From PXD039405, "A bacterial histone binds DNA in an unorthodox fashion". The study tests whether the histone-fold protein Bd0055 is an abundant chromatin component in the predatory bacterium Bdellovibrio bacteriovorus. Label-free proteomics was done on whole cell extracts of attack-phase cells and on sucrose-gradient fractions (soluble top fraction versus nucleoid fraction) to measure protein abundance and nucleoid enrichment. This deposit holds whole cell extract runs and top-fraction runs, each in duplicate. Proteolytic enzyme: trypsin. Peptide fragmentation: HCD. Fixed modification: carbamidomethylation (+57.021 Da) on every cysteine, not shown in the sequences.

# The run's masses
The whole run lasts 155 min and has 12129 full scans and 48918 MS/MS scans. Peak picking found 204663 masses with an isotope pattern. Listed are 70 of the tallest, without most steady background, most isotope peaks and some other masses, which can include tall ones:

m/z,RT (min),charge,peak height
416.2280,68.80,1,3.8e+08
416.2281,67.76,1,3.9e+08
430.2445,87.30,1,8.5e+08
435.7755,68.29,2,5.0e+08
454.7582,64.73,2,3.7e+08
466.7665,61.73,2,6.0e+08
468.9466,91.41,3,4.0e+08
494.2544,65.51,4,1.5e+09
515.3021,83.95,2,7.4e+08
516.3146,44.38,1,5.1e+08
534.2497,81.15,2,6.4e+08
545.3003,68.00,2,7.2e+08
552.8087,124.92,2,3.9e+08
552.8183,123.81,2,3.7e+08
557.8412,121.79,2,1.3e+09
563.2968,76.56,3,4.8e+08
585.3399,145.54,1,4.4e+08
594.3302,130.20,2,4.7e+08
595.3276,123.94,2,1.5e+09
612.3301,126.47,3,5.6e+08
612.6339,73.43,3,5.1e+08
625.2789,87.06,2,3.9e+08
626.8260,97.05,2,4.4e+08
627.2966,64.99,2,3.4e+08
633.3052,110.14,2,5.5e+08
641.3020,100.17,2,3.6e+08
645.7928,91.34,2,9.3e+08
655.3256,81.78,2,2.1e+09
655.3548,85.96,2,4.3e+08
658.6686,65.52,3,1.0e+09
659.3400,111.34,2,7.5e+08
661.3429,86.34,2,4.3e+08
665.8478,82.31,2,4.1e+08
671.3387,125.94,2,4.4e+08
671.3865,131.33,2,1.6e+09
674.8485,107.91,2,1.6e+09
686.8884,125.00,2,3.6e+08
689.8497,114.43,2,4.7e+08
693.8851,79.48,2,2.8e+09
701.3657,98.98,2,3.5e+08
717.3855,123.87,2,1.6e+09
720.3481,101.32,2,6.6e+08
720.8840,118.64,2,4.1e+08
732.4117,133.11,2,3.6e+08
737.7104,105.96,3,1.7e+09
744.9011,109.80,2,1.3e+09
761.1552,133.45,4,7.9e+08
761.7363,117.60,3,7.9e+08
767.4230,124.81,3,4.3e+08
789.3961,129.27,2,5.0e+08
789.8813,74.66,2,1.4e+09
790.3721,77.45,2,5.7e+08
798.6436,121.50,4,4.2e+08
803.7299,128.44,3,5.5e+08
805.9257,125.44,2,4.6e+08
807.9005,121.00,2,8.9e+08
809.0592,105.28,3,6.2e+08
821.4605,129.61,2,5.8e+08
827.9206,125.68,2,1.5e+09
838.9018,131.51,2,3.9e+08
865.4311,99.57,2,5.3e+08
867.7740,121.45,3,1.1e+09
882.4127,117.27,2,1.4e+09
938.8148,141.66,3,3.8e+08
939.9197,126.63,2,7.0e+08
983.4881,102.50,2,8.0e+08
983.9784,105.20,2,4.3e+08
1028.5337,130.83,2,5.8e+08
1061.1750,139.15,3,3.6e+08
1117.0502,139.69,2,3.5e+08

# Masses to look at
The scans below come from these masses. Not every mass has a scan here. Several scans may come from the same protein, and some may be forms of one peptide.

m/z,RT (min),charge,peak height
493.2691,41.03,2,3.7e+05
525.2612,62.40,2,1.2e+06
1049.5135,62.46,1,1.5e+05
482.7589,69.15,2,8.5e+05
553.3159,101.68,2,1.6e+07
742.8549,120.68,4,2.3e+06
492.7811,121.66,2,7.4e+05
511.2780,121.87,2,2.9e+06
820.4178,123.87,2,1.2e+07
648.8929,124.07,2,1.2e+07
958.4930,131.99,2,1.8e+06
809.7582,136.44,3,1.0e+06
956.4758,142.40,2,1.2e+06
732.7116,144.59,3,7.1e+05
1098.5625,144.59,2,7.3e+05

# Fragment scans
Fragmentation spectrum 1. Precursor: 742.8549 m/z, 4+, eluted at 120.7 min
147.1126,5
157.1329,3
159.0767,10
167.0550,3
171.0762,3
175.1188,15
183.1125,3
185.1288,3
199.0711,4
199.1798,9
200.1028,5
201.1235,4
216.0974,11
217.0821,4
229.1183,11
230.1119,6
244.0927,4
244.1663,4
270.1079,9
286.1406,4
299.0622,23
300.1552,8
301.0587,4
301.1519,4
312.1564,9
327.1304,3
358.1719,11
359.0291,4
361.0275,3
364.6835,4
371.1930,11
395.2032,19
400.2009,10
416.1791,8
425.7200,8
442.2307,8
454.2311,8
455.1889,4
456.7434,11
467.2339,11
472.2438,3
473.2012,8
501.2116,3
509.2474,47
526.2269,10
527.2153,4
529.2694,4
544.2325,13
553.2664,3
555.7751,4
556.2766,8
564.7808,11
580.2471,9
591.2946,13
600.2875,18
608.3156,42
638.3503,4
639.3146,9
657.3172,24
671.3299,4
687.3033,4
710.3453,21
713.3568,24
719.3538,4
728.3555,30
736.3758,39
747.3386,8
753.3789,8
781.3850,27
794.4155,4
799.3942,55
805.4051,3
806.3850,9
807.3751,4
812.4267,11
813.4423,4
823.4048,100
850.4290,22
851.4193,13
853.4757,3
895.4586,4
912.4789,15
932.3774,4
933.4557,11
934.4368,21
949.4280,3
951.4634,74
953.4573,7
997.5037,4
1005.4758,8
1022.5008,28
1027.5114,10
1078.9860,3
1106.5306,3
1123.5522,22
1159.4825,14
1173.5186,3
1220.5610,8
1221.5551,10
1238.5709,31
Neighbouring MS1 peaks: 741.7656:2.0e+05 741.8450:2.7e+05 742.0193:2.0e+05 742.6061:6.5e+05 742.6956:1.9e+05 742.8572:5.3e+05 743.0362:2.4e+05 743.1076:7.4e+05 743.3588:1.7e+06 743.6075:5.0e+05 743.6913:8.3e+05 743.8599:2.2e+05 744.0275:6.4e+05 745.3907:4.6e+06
Ion assignments:
147.1126 → y1 +K
638.3503 → y5
753.3789 → y6 +D
850.4290 → y7 +P
425.7200 → y7(2+)
997.5037 → y8 +F
501.2116 → b4
600.2875 → b5 +V
713.3568 → b6 +L
812.4267 → b7 +V
719.3538 → y12-NH3(2+)
794.4155 → b7-H2O
556.2766 → b10-H2O(2+)
1238.5709 → b21-NH3(2+)
Leading candidate: HSEFVLVPYGSHCTQLDFPDYTNLK at M+1
Confidence: 0.70
Not ruled out: HSEFVLVPYGSHCTQ[Deamidated]LDFPDYTNLK (0.05)
From: Hydrolase, alpha/beta fold family (pcbD, Q6MRP5), if the peptide is right

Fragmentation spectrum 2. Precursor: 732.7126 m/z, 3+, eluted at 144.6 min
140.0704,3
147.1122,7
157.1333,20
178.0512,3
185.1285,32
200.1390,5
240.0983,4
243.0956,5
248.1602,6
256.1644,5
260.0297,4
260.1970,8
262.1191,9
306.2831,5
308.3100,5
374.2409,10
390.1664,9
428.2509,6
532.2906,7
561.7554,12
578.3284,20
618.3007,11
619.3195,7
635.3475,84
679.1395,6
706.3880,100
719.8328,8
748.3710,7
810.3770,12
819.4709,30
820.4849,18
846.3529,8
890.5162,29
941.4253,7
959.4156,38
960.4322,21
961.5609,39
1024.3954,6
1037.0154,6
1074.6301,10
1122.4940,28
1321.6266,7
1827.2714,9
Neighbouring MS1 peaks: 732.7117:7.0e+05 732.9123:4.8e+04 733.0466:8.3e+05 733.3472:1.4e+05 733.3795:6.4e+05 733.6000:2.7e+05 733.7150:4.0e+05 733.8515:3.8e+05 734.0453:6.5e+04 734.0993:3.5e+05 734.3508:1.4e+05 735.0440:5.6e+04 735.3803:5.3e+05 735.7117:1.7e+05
Ion assignments:
147.1122 → y1 +K
260.1970 → y2 +L
374.2409 → y3 +N
578.3284 → y5 +GF
635.3475 → y6 +G
706.3880 → y7 +A
819.4709 → y8 +L
890.5162 → y9 +A
1074.6301 → y11 +IA
185.1285 → b2 +LA
1122.4940 → b10
810.3770 → b8-H2O
941.4253 → b9-H2O
157.1333 → a2
256.1644 → int. IAA
262.1191 → int. FN
Leading candidate: LAVDNPMSMYIAALAGGFNLK
Confidence: 0.99
From: Hydrolase, alpha/beta fold family (pcbD, Q6MRP5)

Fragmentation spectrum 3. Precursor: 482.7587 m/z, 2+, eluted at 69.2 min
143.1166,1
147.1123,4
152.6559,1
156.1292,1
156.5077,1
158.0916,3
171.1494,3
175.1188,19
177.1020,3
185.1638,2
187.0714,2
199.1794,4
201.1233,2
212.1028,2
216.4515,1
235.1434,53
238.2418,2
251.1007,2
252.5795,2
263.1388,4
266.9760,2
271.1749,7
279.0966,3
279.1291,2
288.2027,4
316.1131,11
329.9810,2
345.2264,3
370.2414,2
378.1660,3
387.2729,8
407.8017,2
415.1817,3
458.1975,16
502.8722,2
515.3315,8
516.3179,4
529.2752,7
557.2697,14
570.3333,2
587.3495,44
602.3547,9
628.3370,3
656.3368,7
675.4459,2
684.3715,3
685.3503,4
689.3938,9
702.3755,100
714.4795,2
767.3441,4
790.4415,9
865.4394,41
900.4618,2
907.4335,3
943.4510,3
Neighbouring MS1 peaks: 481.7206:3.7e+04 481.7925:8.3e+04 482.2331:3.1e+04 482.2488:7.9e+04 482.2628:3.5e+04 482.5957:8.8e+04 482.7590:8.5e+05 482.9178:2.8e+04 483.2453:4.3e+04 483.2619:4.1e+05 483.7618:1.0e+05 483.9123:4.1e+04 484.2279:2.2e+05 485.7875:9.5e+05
Ion assignments:
175.1188 → y1 +R
288.2027 → y2 +L
387.2729 → y3 +V
516.3179 → y4 +E
587.3495 → y5 +A
702.3755 → y6 +D
865.4394 → y7 +Y
263.1388 → b2 +VY
378.1660 → b3 +D
158.0916 → y1-NH3
271.1749 → y2-NH3
370.2414 → y3-NH3
684.3715 → y6-H2O
685.3503 → y6-NH3
235.1434 → a2
187.0714 → int. DA
251.1007 → int. YD-CO
279.0966 → int. YD
316.1131 → int. DAE
415.1817 → int. DAEV
Leading candidate: VYDAEVLR
Confidence: 0.99
From: Outer membrane protein (Bd1408, Q6MN54)
Apparently also in the isolation window: RGDEVVTSSGILGR [z=3] - y3 345.2264, b4 458.1975, y5 515.3315, b5 557.2697, b6 656.3368, y7 689.3938, y8 790.4415

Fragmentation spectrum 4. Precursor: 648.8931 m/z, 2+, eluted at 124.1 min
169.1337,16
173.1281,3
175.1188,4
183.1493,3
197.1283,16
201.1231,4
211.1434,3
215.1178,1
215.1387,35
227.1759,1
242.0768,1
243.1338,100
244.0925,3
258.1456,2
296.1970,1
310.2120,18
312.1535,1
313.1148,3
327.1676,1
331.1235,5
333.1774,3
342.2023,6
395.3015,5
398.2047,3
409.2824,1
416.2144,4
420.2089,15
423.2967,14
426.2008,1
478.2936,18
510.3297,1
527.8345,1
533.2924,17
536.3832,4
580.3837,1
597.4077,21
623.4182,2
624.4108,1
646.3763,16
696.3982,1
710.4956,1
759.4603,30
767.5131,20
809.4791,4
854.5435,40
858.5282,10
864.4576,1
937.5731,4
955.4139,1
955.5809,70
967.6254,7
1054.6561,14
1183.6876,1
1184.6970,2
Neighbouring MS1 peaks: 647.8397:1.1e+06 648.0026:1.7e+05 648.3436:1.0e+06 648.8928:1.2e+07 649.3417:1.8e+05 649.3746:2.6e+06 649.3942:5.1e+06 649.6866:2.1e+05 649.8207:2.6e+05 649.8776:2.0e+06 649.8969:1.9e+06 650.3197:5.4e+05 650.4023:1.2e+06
Ion assignments:
333.1774 → y3 +GEK
420.2089 → y4 +S
533.2924 → y5 +I
646.3763 → y6 +I
759.4603 → y7 +L
858.5282 → y8 +V
955.5809 → y9 +P
478.2936 → y9(2+)
1054.6561 → y10 +V
1183.6876 → y11 +E
243.1338 → b2 +IE
342.2023 → b3 +V
258.1456 → y2-H2O
937.5731 → y9-H2O
215.1387 → a2
169.1337 → int. VP-CO
173.1281 → int. IS-CO
197.1283 → int. VP
201.1231 → int. IS
227.1759 → int. LI
296.1970 → int. VPV
310.2120 → int. PVL
409.2824 → int. VPVL
423.2967 → int. PVLI
536.3832 → int. PVLII
1184.6970 → y11+i
Leading candidate: IEVPVLIISGEK
Confidence: 0.99
From: Hydrolase, alpha/beta fold family (pcbD, Q6MRP5)
Apparently also in the isolation window: AGDSLSGLPLLVR [z=2] - y1 175.1188, b3 244.0925, b4 331.1235, y5 597.4077, y6 710.4956, y7 767.5131, y8 854.5435, y9 967.6254

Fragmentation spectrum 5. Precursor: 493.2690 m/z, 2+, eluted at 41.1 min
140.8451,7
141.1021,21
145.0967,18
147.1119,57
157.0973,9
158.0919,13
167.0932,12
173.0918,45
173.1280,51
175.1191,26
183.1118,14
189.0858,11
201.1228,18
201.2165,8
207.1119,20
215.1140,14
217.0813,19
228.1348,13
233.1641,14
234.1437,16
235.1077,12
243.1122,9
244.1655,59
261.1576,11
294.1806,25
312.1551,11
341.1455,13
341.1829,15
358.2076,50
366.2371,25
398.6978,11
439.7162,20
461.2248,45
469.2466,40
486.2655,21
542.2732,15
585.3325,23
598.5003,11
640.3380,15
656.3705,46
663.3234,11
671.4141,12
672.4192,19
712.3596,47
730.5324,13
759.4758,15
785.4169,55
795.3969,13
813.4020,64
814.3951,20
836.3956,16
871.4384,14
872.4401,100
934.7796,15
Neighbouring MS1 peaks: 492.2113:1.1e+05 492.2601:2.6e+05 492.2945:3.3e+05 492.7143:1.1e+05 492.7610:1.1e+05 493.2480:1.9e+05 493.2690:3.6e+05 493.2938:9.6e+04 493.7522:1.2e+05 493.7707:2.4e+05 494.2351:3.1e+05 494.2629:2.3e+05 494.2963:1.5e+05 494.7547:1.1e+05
Ion assignments:
147.1119 → y1 +K
244.1655 → y2 +P
358.2076 → y3 +N
486.2655 → y4 +Q
656.3705 → y6 +IG
217.0813 → b2 +SE
341.1829 → y3-NH3
312.1551 → b3-H2O
189.0858 → a2
Leading candidate: SELIGQNPK
Confidence: 0.90
From: PAS domain-containing protein (LMANV2_70069, A0AAQ1P0Z9, Leptospira interrogans)

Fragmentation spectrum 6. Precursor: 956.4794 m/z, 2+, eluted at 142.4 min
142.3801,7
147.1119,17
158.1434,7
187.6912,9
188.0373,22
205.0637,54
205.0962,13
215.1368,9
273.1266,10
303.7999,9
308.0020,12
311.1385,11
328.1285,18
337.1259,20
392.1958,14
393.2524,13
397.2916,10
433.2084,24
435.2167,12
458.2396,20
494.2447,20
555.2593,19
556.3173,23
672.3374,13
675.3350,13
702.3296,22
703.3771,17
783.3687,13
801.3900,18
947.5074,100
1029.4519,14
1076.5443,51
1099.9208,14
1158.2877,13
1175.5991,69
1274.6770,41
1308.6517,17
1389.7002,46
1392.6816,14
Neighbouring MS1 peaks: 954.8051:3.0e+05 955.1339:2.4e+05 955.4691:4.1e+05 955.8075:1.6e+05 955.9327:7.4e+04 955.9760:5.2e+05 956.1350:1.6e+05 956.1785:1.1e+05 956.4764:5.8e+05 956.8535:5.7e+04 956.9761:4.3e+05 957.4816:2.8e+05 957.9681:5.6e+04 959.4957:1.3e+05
Ion assignments:
147.1119 → y1 +K
393.2524 → y3 +FV
556.3173 → y4 +Y
703.3771 → y5 +F
947.5074 → y7 +PF
1076.5443 → y8 +E
1175.5991 → y9 +V
1274.6770 → y10 +V
1389.7002 → y11 +D
205.0637 → b2 +GM[Oxidation]
458.2396 → b5-CH4SO
672.3374 → b7-CH4SO
205.0962 → int. FG
311.1385 → int. FY
392.1958 → int. PFF
433.2084 → int. FGLD
555.2593 → int. PFFY
702.3296 → int. PFFYF
801.3900 → int. PFFYFV
Leading candidate: GM[Oxidation]FGLDVVEPFFYFVK at M+1
Confidence: 0.99
From: Hydrolase, alpha/beta fold family (pcbD, Q6MRP5)

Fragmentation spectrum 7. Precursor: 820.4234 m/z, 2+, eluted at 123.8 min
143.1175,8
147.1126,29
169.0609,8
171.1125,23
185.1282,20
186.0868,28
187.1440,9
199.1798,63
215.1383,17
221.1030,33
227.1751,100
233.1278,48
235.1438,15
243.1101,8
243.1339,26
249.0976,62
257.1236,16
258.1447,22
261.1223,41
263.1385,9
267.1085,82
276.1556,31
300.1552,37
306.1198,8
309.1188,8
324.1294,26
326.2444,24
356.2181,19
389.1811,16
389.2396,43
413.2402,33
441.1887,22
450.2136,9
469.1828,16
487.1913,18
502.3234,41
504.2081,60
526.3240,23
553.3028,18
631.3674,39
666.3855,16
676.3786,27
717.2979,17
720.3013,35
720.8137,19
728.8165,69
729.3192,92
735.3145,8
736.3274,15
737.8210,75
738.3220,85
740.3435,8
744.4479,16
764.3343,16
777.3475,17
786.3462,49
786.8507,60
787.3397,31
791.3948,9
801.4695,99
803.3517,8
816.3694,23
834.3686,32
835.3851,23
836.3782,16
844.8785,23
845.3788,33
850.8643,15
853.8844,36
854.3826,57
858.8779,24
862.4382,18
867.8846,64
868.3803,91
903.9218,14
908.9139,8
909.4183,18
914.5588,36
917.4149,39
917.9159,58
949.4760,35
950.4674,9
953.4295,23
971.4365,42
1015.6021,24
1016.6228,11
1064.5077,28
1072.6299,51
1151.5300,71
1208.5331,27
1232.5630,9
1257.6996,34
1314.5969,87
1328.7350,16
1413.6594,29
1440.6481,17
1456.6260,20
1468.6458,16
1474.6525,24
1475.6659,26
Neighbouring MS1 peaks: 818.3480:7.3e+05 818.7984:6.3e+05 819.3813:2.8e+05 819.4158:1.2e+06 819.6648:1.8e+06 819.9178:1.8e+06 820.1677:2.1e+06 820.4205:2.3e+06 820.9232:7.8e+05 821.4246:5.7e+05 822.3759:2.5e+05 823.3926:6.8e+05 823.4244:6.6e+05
Ion assignments:
450.2136 → y4
676.3786 → y6 +LI
791.3948 → y7 +D
862.4382 → y8 +A
949.4760 → y9 +S
1064.5077 → y10 +D
1151.5300 → y11 +S
1314.5969 → y12 +Y
1413.6594 → y13 +V
227.1751 → b2 +LL
326.2444 → b3 +V
199.1798 → a2
Leading candidate: LLVYSDSADLIMGSR
Confidence: 0.99
From: dolichyl-phosphate beta-glucosyltransferase (Bd2270, Q6MKV7)
Apparently also in the isolation window: EHGYTFVHPYQDPYVIAGQGTIGIEILEK [z=4] - y1 147.1126, b2 267.1085, y2 276.1556, b3 324.1294, y3 389.2396, b4 487.1913, y4 502.3234, y5 631.3674, y6 744.4479, y7 801.4695, y8 914.5588, b8 971.4365, y9 1015.6021, y10 1072.6299, y12 1257.6996, y13 1328.7350

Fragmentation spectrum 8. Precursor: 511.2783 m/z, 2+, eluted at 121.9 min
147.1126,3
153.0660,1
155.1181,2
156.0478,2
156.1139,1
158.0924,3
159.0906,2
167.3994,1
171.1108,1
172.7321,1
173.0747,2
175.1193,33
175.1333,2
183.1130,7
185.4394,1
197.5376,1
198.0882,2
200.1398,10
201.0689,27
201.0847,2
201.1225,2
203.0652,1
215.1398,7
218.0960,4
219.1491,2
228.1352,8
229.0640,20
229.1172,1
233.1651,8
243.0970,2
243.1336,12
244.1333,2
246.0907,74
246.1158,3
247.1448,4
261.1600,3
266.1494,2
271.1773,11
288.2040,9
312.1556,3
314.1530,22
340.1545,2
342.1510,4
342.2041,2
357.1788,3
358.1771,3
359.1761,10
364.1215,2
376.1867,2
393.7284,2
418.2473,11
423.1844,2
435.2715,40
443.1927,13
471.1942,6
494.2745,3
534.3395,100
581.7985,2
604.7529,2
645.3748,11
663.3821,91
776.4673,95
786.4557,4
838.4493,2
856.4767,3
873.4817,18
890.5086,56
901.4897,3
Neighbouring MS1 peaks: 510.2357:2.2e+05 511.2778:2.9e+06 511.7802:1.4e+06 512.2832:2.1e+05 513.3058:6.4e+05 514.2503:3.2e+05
Ion assignments:
175.1193 → y1 +R
288.2040 → y2 +L
435.2715 → y3 +F
534.3395 → y4 +V
663.3821 → y5 +E
776.4673 → y6 +L
890.5086 → y7 +N
246.0907 → b2 +MN
359.1761 → b3 +L
158.0924 → y1-NH3
271.1773 → y2-NH3
418.2473 → y3-NH3
645.3748 → y5-H2O
873.4817 → y7-NH3
229.0640 → b2-NH3
342.1510 → b3-NH3
471.1942 → b4-NH3
218.0960 → a2
200.1398 → int. NL-CO
201.1225 → int. EV-CO
215.1398 → int. LE-CO
219.1491 → int. VF-CO
228.1352 → int. NL
229.1172 → int. EV
233.1651 → int. FL-CO
243.1336 → int. LE
247.1448 → int. VF
261.1600 → int. FL
342.2041 → int. LEV
357.1788 → int. NLE
358.1771 → int. EVF-H2O
376.1867 → int. EVF
Leading candidate: MNLEVFLR
Confidence: 0.99
From: Hydrolase, alpha/beta fold family (pcbD, Q6MRP5)

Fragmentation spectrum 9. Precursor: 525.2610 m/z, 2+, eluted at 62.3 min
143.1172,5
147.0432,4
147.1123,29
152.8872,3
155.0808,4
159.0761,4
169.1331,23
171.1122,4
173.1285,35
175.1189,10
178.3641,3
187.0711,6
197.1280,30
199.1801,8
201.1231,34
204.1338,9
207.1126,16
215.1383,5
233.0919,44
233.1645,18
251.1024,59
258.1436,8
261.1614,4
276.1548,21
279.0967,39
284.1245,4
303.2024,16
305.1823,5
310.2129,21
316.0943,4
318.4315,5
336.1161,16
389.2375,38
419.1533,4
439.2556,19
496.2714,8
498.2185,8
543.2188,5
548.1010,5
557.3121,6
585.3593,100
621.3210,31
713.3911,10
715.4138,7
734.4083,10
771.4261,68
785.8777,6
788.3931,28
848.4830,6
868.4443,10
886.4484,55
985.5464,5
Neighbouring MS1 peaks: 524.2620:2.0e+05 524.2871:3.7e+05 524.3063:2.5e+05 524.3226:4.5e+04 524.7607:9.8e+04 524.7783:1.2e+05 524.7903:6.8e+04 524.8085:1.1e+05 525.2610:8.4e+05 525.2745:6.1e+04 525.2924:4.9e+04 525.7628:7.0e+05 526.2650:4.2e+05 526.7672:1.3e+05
Ion assignments:
147.1123 → y1 +K
276.1548 → y2 +E
389.2375 → y3 +L
585.3593 → y5 +PV
771.4261 → y7 +GE
886.4484 → y8 +D
279.0967 → b2 +YD
336.1161 → b3 +G
258.1436 → y2-H2O
868.4443 → y8-H2O
251.1024 → a2
159.0761 → int. GE-CO
169.1331 → int. PV-CO
187.0711 → int. GE
197.1280 → int. PV
284.1245 → int. GEP
310.2129 → int. PVL
439.2556 → int. EPVL
Leading candidate: YDGEPVLEK
Confidence: 0.99
From: Hydrolase, alpha/beta fold family (pcbD, Q6MRP5)

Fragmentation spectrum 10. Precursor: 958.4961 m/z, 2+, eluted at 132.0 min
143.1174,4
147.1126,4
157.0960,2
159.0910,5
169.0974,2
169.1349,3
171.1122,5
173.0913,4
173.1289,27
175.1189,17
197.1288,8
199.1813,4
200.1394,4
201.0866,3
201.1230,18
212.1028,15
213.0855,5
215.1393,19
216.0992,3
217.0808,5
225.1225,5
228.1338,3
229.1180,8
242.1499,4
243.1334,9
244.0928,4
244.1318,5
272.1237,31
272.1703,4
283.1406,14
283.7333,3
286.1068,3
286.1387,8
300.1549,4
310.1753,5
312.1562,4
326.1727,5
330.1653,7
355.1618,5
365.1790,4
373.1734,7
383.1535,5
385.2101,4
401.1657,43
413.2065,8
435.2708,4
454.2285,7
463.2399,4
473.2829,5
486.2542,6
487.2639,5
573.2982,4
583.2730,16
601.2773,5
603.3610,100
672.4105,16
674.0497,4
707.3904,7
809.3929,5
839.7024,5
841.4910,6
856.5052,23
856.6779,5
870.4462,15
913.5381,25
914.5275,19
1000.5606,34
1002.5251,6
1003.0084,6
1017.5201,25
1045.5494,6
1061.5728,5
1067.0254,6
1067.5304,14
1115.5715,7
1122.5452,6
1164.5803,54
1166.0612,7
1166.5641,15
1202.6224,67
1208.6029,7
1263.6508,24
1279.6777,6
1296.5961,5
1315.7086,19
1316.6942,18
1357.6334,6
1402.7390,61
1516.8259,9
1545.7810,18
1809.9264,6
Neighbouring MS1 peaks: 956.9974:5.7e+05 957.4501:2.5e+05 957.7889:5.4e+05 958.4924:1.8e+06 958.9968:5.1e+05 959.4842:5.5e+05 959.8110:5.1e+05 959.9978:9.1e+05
Ion assignments:
175.1189 → y1 +R
435.2708 → y3 +FL
603.3610 → y5 +PA
856.5052 → y8 +PGV
913.5381 → y9 +G
1000.5606 → y10 +S
1115.5715 → y11 +D
1202.6224 → y12 +S
1315.7086 → y13 +I
1402.7390 → y14 +S
272.1237 → b3 +DGV
401.1657 → b4 +E
601.2773 → b6 +IS
383.1535 → b4-H2O
583.2730 → b6-H2O
244.1318 → a3
373.1734 → a4
157.0960 → int. GV
169.0974 → int. PA
169.1349 → int. VP-CO
173.1289 → int. IS-CO
197.1288 → int. VP
201.1230 → int. IS
212.1028 → int. GPG
215.1393 → int. EI-CO
225.1225 → int. EI-H2O
229.1180 → int. VE
243.1334 → int. EI
286.1387 → int. GVE
312.1562 → int. EIS-H2O
330.1653 → int. EIS
Leading candidate: DGVEISISDSGPGVPAFLR
Confidence: 0.99
From: histidine kinase (Bd1571, Q6MMQ5)

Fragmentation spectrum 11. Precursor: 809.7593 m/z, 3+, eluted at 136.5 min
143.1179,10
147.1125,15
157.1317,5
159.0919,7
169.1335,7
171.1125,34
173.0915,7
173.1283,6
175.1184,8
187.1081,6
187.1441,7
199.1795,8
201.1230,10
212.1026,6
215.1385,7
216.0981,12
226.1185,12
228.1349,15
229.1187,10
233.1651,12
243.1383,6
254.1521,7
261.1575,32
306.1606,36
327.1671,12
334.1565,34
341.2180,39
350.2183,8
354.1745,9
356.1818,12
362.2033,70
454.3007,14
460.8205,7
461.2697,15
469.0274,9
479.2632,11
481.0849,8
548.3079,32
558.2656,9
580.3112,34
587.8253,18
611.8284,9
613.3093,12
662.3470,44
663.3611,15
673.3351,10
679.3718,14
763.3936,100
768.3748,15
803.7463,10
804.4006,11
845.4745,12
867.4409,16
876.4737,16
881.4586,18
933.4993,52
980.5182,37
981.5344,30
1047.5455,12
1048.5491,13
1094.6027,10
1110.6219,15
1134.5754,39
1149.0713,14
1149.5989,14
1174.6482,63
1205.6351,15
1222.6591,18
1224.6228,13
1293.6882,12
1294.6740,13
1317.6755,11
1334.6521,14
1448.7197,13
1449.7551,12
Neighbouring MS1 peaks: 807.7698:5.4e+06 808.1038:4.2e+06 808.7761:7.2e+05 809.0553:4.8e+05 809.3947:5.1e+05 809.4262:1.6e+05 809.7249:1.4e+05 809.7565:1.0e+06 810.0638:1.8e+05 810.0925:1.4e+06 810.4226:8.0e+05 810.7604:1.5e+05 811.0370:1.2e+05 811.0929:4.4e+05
Ion assignments:
147.1125 → y1 +K
261.1575 → y2 +N
362.2033 → y3 +T
461.2697 → y4 +V
548.3079 → y5 +S
662.3470 → y6 +N
763.3936 → y7 +T
876.4737 → y8 +L
933.4993 → y9 +G
1047.5455 → y10 +N
1134.5754 → y11 +S
1334.6521 → y13 +EA
171.1125 → b2 +LG
881.4586 → b8
980.5182 → b9 +V
1222.6591 → b11 +LE
611.8284 → b11(2+)
1293.6882 → b12 +A
173.0915 → y3-NH3(2+)
1149.0713 → y22-NH3(2+)
613.3093 → b6-H2O
143.1179 → a2
803.7463 → parent-H2O(3+)
173.1283 → int. VT-CO
187.1081 → int. SV
187.1441 → int. LT-CO
201.1230 → int. VT
215.1385 → int. LT
216.0981 → int. TN
229.1187 → int. DL
350.2183 → int. LHV
479.2632 → int. DLLH
1048.5491 → y10+i
Leading candidate: LGMTDLLHVLEASNGLTNSVTNK
Confidence: 0.98
From: Outer membrane protein (Bd1408, Q6MN54)

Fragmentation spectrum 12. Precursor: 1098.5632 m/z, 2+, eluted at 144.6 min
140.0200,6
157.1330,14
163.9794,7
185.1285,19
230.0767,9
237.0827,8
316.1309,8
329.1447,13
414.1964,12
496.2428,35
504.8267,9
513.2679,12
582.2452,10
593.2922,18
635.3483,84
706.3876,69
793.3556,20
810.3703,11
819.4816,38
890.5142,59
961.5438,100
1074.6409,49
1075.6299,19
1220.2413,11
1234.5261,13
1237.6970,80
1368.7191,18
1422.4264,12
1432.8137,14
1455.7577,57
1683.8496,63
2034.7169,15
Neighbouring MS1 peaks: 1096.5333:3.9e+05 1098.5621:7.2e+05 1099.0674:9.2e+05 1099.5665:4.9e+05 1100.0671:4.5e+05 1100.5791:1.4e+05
Same neutral mass as scan 2, at another charge and at about the same time. Recurring here: that scan's b2, y6, y7, y8, y9 and y11.
Ion assignments:
635.3483 → y6
706.3876 → y7 +A
819.4816 → y8 +L
890.5142 → y9 +A
961.5438 → y10 +A
1074.6409 → y11 +I
1237.6970 → y12 +Y
1368.7191 → y13 +M
1455.7577 → y14 +S
1683.8496 → y16 +PM
185.1285 → b2 +LA
513.2679 → b5 +VDN
496.2428 → b5-NH3
593.2922 → b6-NH3
810.3703 → b8-H2O
157.1330 → a2
230.0767 → int. DN
316.1309 → int. PMS
329.1447 → int. VDN
Leading candidate: LAVDNPMSMYIAALAGGFNLK
Confidence: 0.99
From: Hydrolase, alpha/beta fold family (pcbD, Q6MRP5)

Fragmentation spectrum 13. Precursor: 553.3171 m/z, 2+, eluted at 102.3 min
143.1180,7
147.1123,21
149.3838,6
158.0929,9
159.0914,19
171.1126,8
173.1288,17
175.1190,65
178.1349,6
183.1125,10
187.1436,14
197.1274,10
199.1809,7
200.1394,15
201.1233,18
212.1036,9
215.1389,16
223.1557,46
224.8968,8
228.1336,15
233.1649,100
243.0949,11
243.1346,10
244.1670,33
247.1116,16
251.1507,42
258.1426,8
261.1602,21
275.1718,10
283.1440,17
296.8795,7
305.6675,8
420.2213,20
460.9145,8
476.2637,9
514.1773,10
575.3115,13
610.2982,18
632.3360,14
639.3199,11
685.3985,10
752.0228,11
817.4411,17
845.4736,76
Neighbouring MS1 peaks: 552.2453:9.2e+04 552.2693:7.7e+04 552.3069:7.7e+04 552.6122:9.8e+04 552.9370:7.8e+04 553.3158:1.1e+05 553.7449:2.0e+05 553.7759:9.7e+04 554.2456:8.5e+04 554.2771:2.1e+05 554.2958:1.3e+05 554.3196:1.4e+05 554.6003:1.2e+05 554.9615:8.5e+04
Ion assignments: none made
Leading candidate: no peptide assigned

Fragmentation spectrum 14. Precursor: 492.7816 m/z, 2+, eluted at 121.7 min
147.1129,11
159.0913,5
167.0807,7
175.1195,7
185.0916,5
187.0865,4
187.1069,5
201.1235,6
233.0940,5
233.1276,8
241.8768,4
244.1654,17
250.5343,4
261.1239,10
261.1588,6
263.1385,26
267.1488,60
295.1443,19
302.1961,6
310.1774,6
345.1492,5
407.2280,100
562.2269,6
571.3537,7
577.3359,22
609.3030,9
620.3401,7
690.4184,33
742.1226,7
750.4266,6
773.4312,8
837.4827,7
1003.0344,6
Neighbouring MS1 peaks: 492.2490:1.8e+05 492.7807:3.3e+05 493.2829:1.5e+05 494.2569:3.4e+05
Ion assignments:
147.1129 → y1 +K
310.1774 → y2 +Y
407.2280 → y3 +P
577.3359 → y5 +GL
690.4184 → y6 +I
837.4827 → y7 +F
295.1443 → b2 +FF
267.1488 → a2
233.1276 → int. PY-CO
261.1239 → int. PY
261.1588 → int. FI
Leading candidate: FFIGLPYK
Confidence: 0.99
From: dolichyl-phosphate beta-glucosyltransferase (Bd2270, Q6MKV7)

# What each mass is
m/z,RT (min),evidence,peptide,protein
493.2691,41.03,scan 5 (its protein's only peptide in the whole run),SELIGQNPK,PAS domain-containing protein (A0AAQ1P0Z9) (rests on one peptide)
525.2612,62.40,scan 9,YDGEPVLEK,pcbD
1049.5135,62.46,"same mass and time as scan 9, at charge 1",YDGEPVLEK,pcbD
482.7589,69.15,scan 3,VYDAEVLR,Outer membrane protein (Q6MN54)
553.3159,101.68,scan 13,unlabelled,-
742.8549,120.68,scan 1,HSEFVLVPYGSHCTQLDFPDYTNLK at M+1 (uncertain),"pcbD, if the peptide is right"
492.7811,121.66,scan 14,FFIGLPYK,dolichyl-phosphate beta-glucosyltransferase (Q6MKV7)
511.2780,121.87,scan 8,MNLEVFLR,pcbD
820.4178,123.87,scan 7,LLVYSDSADLIMGSR,dolichyl-phosphate beta-glucosyltransferase (Q6MKV7)
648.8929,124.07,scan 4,IEVPVLIISGEK,pcbD
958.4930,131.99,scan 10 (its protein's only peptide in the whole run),DGVEISISDSGPGVPAFLR,histidine kinase (Q6MMQ5) (rests on one peptide)
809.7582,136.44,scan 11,LGMTDLLHVLEASNGLTNSVTNK,Outer membrane protein (Q6MN54)
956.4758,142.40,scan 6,GM[Oxidation]FGLDVVEPFFYFVK at M+1,pcbD
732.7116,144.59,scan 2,LAVDNPMSMYIAALAGGFNLK,pcbD
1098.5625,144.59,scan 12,LAVDNPMSMYIAALAGGFNLK,pcbD

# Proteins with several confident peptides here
- Scans 2, 4, 6, 8, 9 and 12: 5 peptides of Hydrolase, alpha/beta fold family (pcbD, Q6MRP5). These scans cover residues 136-151, 167-187, 204-211 and 219-239 of its 294 residues. Scan 1 may belong here too.
- Scans 3 and 11: 2 peptides of Outer membrane protein (Bd1408, Q6MN54). These scans cover residues 368-375 and 378-400 of its 462 residues.
- Scans 7 and 14: 2 peptides of dolichyl-phosphate beta-glucosyltransferase (Bd2270, Q6MKV7). These scans cover residues 109-123 and 151-158 of its 241 residues.